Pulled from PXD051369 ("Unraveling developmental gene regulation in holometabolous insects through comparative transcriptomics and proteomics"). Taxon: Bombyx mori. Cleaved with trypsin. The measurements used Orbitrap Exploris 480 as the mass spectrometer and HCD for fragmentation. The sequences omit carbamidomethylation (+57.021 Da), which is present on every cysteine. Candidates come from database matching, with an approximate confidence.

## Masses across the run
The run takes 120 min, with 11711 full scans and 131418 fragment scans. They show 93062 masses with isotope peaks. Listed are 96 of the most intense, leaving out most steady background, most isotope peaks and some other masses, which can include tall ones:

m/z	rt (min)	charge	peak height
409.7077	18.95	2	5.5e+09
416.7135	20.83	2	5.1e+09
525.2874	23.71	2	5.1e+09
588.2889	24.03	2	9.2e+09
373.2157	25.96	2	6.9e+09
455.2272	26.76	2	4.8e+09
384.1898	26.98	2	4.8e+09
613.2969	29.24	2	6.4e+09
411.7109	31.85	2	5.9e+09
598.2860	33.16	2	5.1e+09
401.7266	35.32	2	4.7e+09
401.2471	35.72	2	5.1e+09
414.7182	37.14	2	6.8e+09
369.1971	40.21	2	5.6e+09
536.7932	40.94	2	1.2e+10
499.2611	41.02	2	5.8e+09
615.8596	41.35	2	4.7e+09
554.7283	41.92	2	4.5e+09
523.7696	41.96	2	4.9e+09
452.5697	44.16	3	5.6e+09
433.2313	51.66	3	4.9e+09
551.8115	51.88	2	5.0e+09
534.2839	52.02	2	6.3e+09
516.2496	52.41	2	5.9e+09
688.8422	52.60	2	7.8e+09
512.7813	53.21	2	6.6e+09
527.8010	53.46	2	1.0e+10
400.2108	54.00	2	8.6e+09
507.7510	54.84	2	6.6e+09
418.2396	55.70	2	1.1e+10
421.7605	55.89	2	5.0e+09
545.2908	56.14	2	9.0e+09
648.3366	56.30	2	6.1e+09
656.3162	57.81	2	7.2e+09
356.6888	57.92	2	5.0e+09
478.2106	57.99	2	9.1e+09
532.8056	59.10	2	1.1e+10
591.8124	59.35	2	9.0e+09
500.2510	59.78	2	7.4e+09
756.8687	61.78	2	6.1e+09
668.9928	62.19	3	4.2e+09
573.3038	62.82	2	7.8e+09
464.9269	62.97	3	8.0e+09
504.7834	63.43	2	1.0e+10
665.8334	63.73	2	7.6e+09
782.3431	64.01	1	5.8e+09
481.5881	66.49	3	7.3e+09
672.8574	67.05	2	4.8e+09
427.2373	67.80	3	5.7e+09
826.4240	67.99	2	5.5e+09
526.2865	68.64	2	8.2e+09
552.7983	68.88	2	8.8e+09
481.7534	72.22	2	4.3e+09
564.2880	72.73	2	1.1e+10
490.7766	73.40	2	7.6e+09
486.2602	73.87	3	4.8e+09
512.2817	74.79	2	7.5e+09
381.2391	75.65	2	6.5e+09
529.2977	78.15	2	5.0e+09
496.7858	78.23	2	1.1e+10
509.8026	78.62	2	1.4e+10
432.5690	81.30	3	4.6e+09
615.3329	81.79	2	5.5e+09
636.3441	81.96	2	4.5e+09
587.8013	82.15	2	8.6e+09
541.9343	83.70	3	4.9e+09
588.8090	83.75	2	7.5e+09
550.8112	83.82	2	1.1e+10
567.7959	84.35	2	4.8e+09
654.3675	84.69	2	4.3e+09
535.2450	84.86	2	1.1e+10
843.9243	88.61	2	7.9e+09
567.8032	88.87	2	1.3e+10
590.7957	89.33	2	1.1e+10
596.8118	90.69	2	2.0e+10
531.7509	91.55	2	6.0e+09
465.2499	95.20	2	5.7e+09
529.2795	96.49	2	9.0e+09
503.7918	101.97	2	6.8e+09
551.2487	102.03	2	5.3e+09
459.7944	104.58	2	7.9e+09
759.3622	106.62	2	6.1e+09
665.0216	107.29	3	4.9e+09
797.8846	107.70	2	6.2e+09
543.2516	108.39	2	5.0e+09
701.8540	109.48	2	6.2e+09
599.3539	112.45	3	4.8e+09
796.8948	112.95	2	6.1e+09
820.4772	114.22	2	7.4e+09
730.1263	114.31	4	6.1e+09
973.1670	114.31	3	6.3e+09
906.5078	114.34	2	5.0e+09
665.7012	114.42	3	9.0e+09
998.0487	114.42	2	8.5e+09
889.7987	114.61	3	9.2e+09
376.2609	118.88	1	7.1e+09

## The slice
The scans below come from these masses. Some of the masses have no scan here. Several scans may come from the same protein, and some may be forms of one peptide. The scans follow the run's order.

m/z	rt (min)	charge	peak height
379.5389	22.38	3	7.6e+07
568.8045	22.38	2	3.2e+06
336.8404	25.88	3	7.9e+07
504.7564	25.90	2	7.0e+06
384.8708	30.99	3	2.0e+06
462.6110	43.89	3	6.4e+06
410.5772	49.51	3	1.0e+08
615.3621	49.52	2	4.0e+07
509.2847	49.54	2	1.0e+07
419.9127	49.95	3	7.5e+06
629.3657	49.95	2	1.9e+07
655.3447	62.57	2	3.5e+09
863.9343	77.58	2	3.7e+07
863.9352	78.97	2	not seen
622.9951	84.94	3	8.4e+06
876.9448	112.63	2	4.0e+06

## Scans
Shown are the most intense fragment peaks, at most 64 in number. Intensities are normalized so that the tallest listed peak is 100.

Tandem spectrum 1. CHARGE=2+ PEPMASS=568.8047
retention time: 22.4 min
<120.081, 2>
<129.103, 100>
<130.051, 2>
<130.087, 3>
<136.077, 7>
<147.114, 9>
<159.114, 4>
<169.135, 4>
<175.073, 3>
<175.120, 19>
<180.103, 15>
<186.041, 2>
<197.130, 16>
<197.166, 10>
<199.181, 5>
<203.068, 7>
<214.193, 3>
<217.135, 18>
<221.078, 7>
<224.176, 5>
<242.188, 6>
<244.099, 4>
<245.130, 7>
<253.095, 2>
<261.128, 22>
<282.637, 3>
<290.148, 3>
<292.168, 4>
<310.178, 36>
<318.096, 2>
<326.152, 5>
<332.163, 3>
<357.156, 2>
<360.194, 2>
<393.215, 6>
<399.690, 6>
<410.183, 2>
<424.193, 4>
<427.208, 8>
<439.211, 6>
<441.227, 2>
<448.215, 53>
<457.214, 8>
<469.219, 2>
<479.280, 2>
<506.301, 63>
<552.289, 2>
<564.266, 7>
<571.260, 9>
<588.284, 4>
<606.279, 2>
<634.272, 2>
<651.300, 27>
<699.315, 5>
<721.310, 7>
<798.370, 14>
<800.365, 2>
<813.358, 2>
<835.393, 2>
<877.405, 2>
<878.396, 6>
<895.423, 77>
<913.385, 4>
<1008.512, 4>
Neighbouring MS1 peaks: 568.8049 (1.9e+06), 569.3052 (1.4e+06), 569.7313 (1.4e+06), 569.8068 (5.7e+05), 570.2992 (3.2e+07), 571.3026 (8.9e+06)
Peptide candidates: {"KIPFSHHDR": 0.99}
Peaks accounted for: 120.081 immonium F, 175.120 y1, 214.193 a2, 224.176 b2-H2O, 242.188 b2, 282.637 y4++, 290.148 y2, 326.152 y5++, 332.163 int. PFS, 399.690 y6++, 410.183 y3-NH3, 427.208 y3, 439.211 y7-H2O++, 448.215 y7++, 469.219 int. PFSH, 564.266 y4, 606.279 int. PFSHH, 634.272 y5-NH3, 651.300 y5, 721.310 int. PFSHHD, 798.370 y6, 877.405 y7-H2O, 878.396 y7-NH3, 895.423 y7, 1008.512 y8

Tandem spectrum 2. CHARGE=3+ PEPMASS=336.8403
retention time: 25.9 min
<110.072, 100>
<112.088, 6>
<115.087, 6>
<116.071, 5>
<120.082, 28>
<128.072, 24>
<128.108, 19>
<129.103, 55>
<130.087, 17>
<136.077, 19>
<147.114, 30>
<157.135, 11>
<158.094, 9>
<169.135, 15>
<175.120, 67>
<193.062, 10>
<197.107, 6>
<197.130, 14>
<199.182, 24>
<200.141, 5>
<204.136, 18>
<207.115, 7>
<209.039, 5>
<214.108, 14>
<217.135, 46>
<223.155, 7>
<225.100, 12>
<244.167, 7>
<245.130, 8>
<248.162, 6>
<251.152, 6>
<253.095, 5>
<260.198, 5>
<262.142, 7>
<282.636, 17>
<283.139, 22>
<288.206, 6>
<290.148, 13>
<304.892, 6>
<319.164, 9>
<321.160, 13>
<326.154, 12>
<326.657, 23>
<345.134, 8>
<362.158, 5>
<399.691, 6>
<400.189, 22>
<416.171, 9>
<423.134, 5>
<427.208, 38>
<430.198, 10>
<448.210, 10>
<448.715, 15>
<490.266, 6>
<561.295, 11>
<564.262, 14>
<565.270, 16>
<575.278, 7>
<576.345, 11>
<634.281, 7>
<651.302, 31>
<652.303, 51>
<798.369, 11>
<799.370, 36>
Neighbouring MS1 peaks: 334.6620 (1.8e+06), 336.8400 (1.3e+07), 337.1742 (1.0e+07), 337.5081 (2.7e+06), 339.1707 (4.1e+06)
Compared with scan 1, this peptide measures about 128.10 Da lighter. Shared peaks include that scan's y3, y4, y4++, y5, y5++, y6, y6++ and y7++.
Peptide candidates: {"IPFSHHDR": 0.99}
Peaks accounted for: 110.072 immonium H, 112.088 immonium R-NH3, 120.082 immonium F, 158.094 y1-NH3, 175.120 y1, 214.108 y3++, 282.636 y4++, 290.148 y2, 326.154 y5++, 362.158 int. SHH, 399.691 y6++, 427.208 y3, 448.210 y7++, 564.262 y4, 634.281 y5-NH3, 651.302 y5, 798.369 y6

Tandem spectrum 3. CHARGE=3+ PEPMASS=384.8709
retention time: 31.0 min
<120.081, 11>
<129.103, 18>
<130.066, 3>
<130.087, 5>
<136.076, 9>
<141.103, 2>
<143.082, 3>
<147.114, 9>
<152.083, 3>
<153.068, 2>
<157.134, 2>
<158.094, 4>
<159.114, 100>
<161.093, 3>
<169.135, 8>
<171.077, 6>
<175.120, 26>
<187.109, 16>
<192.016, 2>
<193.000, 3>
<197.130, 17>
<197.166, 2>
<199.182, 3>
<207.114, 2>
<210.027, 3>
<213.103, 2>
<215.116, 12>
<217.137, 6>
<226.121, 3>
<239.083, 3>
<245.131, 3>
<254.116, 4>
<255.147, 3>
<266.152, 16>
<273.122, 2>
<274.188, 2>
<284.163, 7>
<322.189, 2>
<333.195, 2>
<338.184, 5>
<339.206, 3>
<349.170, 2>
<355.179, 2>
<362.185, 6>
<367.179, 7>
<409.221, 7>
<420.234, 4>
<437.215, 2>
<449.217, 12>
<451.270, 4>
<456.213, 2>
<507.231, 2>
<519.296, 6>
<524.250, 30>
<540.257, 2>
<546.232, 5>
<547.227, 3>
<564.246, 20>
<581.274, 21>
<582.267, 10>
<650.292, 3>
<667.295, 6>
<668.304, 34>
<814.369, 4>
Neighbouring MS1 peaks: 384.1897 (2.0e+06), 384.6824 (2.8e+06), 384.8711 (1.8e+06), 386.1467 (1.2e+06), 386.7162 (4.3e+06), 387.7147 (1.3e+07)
Peptide candidates: {"KIPFSHH(ox)DR": 0.20, "KIPFSH(ox)HDR": 0.20, "another sequence or form": 0.60}
Too few site-determining ions to place the modification firmly.
Peaks accounted for, taking the likeliest candidate: 120.081 immonium F, 158.094 y1-NH3, 175.120 y1, 273.122 y2-NH3, 456.213 y7++, 667.295 y5, 814.369 y6

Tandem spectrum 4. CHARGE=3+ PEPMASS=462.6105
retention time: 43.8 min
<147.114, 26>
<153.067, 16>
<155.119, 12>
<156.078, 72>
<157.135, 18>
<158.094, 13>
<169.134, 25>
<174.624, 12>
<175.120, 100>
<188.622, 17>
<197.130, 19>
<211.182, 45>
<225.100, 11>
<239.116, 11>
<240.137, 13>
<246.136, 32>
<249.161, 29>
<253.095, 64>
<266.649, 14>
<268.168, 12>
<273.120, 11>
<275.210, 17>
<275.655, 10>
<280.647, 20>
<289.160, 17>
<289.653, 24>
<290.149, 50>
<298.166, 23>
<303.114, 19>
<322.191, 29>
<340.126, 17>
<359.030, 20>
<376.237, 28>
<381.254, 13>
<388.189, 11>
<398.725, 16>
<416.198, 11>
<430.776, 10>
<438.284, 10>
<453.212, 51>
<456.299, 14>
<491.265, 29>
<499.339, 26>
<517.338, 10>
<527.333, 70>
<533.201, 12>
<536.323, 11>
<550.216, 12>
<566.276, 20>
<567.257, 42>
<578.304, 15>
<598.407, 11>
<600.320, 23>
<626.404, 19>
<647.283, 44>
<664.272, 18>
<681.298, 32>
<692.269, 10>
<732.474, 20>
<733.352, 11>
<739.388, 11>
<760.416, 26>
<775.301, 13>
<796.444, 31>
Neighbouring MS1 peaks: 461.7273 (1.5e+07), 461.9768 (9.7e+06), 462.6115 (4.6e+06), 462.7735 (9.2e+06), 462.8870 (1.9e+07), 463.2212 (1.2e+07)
Peptide candidates: {"RLVSAVNEIEKK": 0.90}
Peaks accounted for: 147.114 y1, 275.210 y2, 438.284 b4-H2O, 456.299 b4, 499.339 a5, 517.338 y4, 527.333 b5, 598.407 a6, 626.404 b6

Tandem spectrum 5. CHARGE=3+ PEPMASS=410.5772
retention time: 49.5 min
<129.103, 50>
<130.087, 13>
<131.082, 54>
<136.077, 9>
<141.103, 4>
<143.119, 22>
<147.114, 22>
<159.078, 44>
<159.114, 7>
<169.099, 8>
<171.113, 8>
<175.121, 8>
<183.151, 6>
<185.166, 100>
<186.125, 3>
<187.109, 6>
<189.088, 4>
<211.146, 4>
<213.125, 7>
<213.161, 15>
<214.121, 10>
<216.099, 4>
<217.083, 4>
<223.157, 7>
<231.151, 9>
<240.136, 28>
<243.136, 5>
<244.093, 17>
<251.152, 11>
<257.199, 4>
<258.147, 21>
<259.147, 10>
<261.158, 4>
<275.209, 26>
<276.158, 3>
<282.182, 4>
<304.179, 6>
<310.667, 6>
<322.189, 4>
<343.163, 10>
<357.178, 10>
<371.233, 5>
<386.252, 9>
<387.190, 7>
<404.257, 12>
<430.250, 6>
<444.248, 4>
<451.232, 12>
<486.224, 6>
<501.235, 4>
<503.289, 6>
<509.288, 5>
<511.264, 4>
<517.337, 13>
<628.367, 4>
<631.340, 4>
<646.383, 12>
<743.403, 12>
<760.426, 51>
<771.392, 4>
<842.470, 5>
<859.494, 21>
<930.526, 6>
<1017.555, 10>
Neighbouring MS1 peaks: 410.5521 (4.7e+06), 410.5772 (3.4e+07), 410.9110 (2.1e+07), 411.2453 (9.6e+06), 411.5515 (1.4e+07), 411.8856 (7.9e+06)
Against scan 4, this peptide measures about 156.10 Da lighter. The peaks in common include scan 4's y1, y2 and y4. Shifted by that mass: that scan's b5 to 371.233 (b4 here).
Peptide candidates: {"LVSAVNEIEKK": 0.99}
Peaks accounted for: 129.103 y1-H2O, 130.087 y1-NH3, 131.082 int. SA-CO, 143.119 int. AV-CO, 147.114 y1, 159.078 int. SA, 159.114 int. VS-CO, 169.099 int. VS-H2O, 171.113 int. AV, 185.166 a2, 186.125 int. VN-CO, 187.109 int. VS, 213.161 b2, 214.121 int. VN, 216.099 int. NE-CO, 240.136 int. EK-H2O, 243.136 int. EI, 244.093 int. NE, 257.199 y2-H2O, 258.147 int. EK, 275.209 y2, 282.182 b3-H2O, 343.163 int. VNE, 357.178 int. NEI, 371.233 b4, 404.257 y3, 430.250 y7++, 486.224 int. NEIE, 509.288 y9++, 517.337 y4, 628.367 y5-H2O, 646.383 y5, 743.403 y6-NH3, 760.426 y6, 842.470 y7-NH3, 859.494 y7, 930.526 y8, 1017.555 y9

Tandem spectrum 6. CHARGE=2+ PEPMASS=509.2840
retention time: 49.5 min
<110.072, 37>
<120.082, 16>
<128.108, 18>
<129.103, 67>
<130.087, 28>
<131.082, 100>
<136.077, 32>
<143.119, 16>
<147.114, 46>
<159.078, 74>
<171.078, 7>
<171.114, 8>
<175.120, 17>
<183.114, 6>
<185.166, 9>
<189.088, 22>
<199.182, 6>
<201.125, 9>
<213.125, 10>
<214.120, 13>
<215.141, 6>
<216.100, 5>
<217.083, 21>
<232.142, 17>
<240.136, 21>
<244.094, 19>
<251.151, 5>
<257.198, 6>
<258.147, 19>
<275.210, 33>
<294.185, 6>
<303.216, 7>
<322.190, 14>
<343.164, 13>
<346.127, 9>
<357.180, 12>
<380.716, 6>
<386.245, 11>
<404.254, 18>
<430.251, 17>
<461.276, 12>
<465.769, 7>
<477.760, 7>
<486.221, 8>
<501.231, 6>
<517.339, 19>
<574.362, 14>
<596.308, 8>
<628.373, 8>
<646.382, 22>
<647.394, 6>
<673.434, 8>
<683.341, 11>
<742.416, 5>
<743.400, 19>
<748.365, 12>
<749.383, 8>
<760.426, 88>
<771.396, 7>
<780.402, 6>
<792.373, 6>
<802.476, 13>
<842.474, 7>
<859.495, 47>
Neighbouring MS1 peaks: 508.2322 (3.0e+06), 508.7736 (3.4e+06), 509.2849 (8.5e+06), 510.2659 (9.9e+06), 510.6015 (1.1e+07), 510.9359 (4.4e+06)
Relative to scan 5, this peptide measures about 212.16 Da lighter. The two peak together, so the shorter may have broken off the longer in the ion source. Recurring here: that scan's y1, y2, y3, y4, y5, y6, y7 and y7++. Moved by the same mass: scan 5's b4 to 159.078 (b2 here).
Peptide candidates: {"SAVNEIEKK": 0.99}
Peaks accounted for: 129.103 y1-H2O, 130.087 y1-NH3, 131.082 a2, 143.119 int. AV-CO, 147.114 y1, 159.078 b2, 171.114 int. AV, 214.120 int. VN, 216.100 int. NE-CO, 240.136 b3-H2O, 244.094 int. NE, 257.198 y2-H2O, 258.147 b3, 275.210 y2, 343.164 int. VNE, 357.180 int. NEI, 380.716 y6++, 386.245 y3-H2O, 404.254 y3, 430.251 y7++, 465.769 y8++, 486.221 int. NEIE, 501.231 b5, 517.339 y4, 596.308 b6-H2O, 628.373 y5-H2O, 646.382 y5, 742.416 y6-H2O, 743.400 y6-NH3, 760.426 y6, 842.474 y7-NH3, 859.495 y7

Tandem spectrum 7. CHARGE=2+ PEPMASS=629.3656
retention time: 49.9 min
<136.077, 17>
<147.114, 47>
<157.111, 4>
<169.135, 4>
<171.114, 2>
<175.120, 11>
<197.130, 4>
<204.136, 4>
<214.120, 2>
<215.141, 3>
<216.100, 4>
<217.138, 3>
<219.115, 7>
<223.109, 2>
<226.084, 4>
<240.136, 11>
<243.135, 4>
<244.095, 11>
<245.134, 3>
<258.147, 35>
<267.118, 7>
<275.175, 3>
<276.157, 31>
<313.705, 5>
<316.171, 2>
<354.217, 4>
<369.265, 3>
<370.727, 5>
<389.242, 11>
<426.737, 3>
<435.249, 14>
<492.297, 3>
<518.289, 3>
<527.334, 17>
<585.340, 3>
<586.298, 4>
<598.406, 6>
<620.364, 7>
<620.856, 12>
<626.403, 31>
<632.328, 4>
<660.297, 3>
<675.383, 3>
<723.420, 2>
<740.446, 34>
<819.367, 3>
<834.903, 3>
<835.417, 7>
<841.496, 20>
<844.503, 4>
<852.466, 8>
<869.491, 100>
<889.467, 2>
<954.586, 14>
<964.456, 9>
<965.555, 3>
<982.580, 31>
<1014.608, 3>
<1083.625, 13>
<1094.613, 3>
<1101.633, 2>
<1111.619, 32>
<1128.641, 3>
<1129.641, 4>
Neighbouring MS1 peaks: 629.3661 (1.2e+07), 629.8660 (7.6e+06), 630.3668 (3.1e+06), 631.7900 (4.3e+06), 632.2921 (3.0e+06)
Compared with scan 4, this peptide measures about 128.09 Da lighter. The peaks in common include that scan's b5, b6 and y1. Shifted by that mass: scan 4's y4 to 389.242 (y3 here).
Peptide candidates: {"RLVSAVNEIEK": 0.99}
Peaks accounted for: 147.114 y1, 171.114 int. AV, 214.120 int. VN, 215.141 int. EI-CO, 216.100 int. NE-CO, 226.084 int. NE-H2O, 243.135 int. EI, 244.095 int. NE, 258.147 y2-H2O, 276.157 y2, 313.705 b6++, 369.265 b3, 370.727 b7++, 389.242 y3, 426.737 b8-NH3++, 435.249 b8++, 518.289 y4, 527.334 b5, 598.406 a6, 620.364 prec-H2O++, 620.856 prec-NH3++, 626.403 b6, 632.328 y5, 723.420 b7-NH3, 740.446 b7, 841.496 a8, 852.466 b8-NH3, 869.491 b8, 889.467 y8, 954.586 a9, 965.555 b9-NH3, 982.580 b9, 1083.625 a10, 1101.633 y10, 1111.619 b10

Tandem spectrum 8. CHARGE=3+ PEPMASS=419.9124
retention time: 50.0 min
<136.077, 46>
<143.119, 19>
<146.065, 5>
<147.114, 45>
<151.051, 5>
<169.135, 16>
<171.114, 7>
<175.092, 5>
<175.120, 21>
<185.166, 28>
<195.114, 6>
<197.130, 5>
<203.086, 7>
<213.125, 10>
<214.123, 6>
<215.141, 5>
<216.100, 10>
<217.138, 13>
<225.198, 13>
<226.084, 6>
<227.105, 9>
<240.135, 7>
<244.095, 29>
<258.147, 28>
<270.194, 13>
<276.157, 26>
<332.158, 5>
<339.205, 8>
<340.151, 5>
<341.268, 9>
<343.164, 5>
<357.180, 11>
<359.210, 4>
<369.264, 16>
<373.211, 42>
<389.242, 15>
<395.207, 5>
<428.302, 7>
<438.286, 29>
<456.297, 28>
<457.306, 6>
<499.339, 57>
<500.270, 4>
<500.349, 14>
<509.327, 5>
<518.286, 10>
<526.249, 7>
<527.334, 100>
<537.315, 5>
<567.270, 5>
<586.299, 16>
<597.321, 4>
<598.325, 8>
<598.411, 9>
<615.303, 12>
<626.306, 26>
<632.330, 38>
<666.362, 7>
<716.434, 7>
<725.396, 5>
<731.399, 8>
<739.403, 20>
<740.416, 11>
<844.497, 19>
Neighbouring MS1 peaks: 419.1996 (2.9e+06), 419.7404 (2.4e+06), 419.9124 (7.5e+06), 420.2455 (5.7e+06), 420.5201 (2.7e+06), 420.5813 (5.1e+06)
Same neutral mass as scan 7, at another charge and at about the same time. Recurring here: that scan's b3, b5, y1, y2, y3, y4 and y5.
Peptide candidates: {"RLVSAVNEIEK": 0.99}
Peaks accounted for: 147.114 y1, 258.147 y2-H2O, 270.194 b2, 276.157 y2, 341.268 a3, 343.164 int. VNE, 357.180 int. NEI, 369.264 b3, 389.242 y3, 428.302 a4, 438.286 b4-H2O, 456.297 b4, 499.339 a5, 500.270 y4-H2O, 509.327 b5-H2O, 518.286 y4, 527.334 b5, 615.303 y5-NH3, 632.330 y5, 731.399 y6

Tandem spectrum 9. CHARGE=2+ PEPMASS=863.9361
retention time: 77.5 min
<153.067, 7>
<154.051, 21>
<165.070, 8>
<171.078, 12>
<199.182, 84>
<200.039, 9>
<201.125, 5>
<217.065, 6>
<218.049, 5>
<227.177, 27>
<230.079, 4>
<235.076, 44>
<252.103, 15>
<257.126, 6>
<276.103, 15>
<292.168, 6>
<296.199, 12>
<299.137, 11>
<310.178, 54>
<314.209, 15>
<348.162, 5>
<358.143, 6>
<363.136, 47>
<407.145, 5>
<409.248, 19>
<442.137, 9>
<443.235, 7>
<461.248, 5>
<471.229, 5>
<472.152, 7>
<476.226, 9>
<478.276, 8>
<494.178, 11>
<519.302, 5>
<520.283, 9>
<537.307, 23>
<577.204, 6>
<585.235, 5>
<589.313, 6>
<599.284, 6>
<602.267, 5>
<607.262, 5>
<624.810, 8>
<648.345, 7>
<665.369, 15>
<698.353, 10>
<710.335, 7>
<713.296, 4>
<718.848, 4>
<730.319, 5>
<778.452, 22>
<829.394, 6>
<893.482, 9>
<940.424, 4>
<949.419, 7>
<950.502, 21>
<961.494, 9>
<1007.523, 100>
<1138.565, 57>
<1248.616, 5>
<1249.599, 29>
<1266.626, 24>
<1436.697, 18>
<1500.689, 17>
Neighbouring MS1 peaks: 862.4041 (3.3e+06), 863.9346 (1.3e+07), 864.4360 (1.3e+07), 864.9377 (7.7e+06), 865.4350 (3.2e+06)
Peptide candidates: {"IISM(ox)QMGGDLQQVYK": 0.99}
Peaks accounted for: 199.182 a2, 201.125 int. IS, 217.065 int. SM(ox)-H2O, 227.177 b2, 230.079 int. GGD, 235.076 int. SM(ox), 257.126 int. QQ, 276.103 int. M(ox)Q, 292.168 y2-H2O, 296.199 b3-H2O, 310.178 y2, 314.209 b3, 348.162 int. ISM(ox), 363.136 int. SM(ox)Q, 407.145 int. M(ox)QM, 409.248 y3, 443.235 b4-H2O, 461.248 b4, 494.178 int. SM(ox)QM, 520.283 y4-NH3, 537.307 y4, 624.810 y11-H2O++, 648.345 y5-NH3, 665.369 y5, 778.452 y6, 893.482 y7, 949.419 b9, 950.502 y8, 1007.523 y9, 1138.565 y10, 1248.616 y11-H2O, 1249.599 y11-NH3, 1266.626 y11, 1436.697 y13-CH4SO, 1500.689 y13

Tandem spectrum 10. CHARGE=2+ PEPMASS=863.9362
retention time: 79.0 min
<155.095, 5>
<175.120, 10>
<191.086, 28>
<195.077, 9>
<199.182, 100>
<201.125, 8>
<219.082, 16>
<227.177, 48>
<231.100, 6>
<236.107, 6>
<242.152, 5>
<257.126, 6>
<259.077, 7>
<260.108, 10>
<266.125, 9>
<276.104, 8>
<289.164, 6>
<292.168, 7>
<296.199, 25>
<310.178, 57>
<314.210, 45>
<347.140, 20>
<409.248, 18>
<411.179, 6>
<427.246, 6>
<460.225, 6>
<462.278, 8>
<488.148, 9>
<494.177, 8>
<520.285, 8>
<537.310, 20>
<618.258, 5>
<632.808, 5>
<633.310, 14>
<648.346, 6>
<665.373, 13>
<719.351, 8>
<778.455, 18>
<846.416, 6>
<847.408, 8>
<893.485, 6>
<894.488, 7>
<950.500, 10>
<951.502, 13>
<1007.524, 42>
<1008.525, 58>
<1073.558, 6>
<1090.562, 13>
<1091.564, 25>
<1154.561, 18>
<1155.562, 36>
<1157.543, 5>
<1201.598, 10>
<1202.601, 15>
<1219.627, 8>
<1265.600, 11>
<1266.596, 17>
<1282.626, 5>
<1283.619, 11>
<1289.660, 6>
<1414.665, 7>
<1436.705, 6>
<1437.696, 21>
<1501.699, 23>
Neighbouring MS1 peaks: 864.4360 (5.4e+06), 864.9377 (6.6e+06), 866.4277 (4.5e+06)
Same precursor as scan 9. A modification may sit on another residue here, which would move the fragments between the two sites. Recurring here: that scan's y2, y3, y4, y5, y6, y7, y8 and y9.
Peptide candidates: {"IISMQM(ox)GGDLQQVYK": 0.99}
Peaks accounted for: 191.086 int. SM-CO, 199.182 a2, 201.125 int. IS, 219.082 int. SM, 227.177 b2, 242.152 int. LQ, 257.126 int. QQ, 260.108 int. MQ, 276.104 int. QM(ox), 292.168 y2-H2O, 296.199 b3-H2O, 310.178 y2, 314.210 b3, 347.140 int. SMQ, 409.248 y3, 427.246 b4-H2O, 460.225 int. ISMQ, 494.177 int. SMQM(ox), 520.285 y4-NH3, 537.310 y4, 632.808 y11-H2O++, 633.310 y11-NH3++, 648.346 y5-NH3, 665.373 y5, 778.455 y6, 893.485 y7, 894.488 y7 isotope, 950.500 y8, 1007.524 y9, 1090.562 y10-CH4SO, 1154.561 y10, 1265.600 y11-NH3, 1266.596 y11-NH3 isotope, 1282.626 y11, 1436.705 y13-CH4SO

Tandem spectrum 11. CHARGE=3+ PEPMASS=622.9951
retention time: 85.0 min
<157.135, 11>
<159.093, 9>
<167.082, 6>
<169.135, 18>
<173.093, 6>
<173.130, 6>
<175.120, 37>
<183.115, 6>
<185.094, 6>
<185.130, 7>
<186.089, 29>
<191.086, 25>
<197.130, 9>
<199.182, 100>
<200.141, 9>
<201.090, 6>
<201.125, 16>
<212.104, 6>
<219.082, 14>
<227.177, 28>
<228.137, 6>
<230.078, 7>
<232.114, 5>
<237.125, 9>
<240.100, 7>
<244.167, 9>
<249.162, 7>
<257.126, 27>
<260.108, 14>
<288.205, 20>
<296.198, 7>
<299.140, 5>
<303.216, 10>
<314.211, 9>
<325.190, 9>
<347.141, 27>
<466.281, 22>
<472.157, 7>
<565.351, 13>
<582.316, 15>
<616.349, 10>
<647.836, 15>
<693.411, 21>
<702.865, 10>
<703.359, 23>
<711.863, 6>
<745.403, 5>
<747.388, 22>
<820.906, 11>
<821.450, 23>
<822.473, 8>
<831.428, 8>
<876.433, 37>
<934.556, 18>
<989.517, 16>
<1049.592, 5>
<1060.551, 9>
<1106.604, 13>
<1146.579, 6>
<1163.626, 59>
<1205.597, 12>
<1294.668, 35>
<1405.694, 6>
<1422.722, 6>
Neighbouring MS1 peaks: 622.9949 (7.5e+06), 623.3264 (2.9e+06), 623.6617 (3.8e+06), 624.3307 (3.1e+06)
Compared with scan 10, this peptide measures about 140.11 Da heavier. The peaks in common include scan 10's b2 and b3. Moved by the same mass: that scan's y10 to 1294.668 (y11 here), y11 to 1422.722 (y12 here).
Peptide candidates: {"IISMQMGGDLQQVYKR": 0.99}
Peaks accounted for: 173.130 int. IS-CO, 175.120 y1, 183.115 int. IS-H2O, 191.086 int. SM-CO, 199.182 a2, 200.141 int. QV-CO, 201.125 int. IS, 219.082 int. SM, 227.177 b2, 228.137 int. QV, 230.078 int. GGD, 232.114 int. MQ-CO, 257.126 int. QQ, 260.108 int. MQ, 296.198 b3-H2O, 303.216 y2, 314.211 b3, 347.141 int. SMQ, 466.281 y3, 565.351 y4, 582.316 y10++, 647.836 y11++, 693.411 y5, 702.865 y12-H2O++, 703.359 y12-NH3++, 711.863 y12++, 820.906 y14++, 934.556 y7, 1049.592 y8, 1106.604 y9, 1163.626 y10, 1294.668 y11, 1405.694 y12-NH3, 1422.722 y12

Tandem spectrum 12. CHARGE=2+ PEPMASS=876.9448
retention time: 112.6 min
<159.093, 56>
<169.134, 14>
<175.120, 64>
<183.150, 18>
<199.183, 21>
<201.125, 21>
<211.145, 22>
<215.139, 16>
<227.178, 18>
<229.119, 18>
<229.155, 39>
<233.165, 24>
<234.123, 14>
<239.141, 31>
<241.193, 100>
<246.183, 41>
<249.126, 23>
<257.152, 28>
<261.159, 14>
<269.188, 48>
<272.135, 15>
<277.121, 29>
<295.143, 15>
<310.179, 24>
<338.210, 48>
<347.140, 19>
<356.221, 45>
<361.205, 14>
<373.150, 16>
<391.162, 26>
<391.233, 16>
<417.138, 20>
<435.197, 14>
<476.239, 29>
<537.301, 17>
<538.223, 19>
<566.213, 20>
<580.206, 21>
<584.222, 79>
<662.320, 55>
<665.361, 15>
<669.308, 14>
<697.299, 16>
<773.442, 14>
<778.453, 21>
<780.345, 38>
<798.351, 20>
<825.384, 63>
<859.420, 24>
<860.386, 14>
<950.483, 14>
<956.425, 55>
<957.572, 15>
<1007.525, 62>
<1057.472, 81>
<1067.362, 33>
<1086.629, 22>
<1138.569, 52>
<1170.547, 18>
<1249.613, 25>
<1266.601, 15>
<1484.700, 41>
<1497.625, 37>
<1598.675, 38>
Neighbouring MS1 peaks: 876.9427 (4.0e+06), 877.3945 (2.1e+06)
Compared with scan 10, this peptide measures about 26.02 Da heavier. Shared peaks include scan 10's y2, y4, y5, y6 and y9.
Peptide candidates: {"(ac)-IISMQMGGDLQQVYK": 0.80, "another sequence or form": 0.20}
Peaks accounted for: 241.193 a2, 269.188 b2, 310.179 y2, 338.210 b3-H2O, 347.140 int. SMQ, 356.221 b3, 537.301 y4, 665.361 y5, 778.453 y6, 1007.525 y9, 1138.569 y10, 1249.613 y11-NH3, 1484.700 y13

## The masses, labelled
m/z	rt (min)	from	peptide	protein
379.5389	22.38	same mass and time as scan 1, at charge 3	KIPFSHHDR	arginine kinase (K4PWX1)
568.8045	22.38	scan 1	KIPFSHHDR	arginine kinase (K4PWX1)
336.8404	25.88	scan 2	IPFSHHDR	arginine kinase (K4PWX1)
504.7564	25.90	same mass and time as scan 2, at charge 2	IPFSHHDR	arginine kinase (K4PWX1)
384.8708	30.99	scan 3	KIPFSHH(ox)DR (only a guess)	arginine kinase (K4PWX1), if the peptide is right
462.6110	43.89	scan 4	RLVSAVNEIEKK	arginine kinase (K4PWX1)
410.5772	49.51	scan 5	LVSAVNEIEKK	arginine kinase (K4PWX1)
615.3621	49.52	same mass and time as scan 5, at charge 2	LVSAVNEIEKK	arginine kinase (K4PWX1)
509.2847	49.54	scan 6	SAVNEIEKK	arginine kinase (K4PWX1)
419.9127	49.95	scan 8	RLVSAVNEIEK	arginine kinase (K4PWX1)
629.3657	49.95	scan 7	RLVSAVNEIEK	arginine kinase (K4PWX1)
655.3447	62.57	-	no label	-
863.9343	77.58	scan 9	IISM(ox)QMGGDLQQVYK	arginine kinase (K4PWX1)
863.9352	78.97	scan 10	IISMQM(ox)GGDLQQVYK	arginine kinase (K4PWX1)
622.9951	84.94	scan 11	IISMQMGGDLQQVYKR	arginine kinase (K4PWX1)
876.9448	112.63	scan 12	(ac)-IISMQMGGDLQQVYK (uncertain)	arginine kinase (K4PWX1), if the peptide is right

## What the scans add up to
- Scans 1, 2, 4, 5, 6, 7, 8, 9, 10 and 11: 8 peptides of arginine kinase (AK, K4PWX1). These scans cover residues 259-293 of its 385 residues. Scans 3 and 12 may belong here too.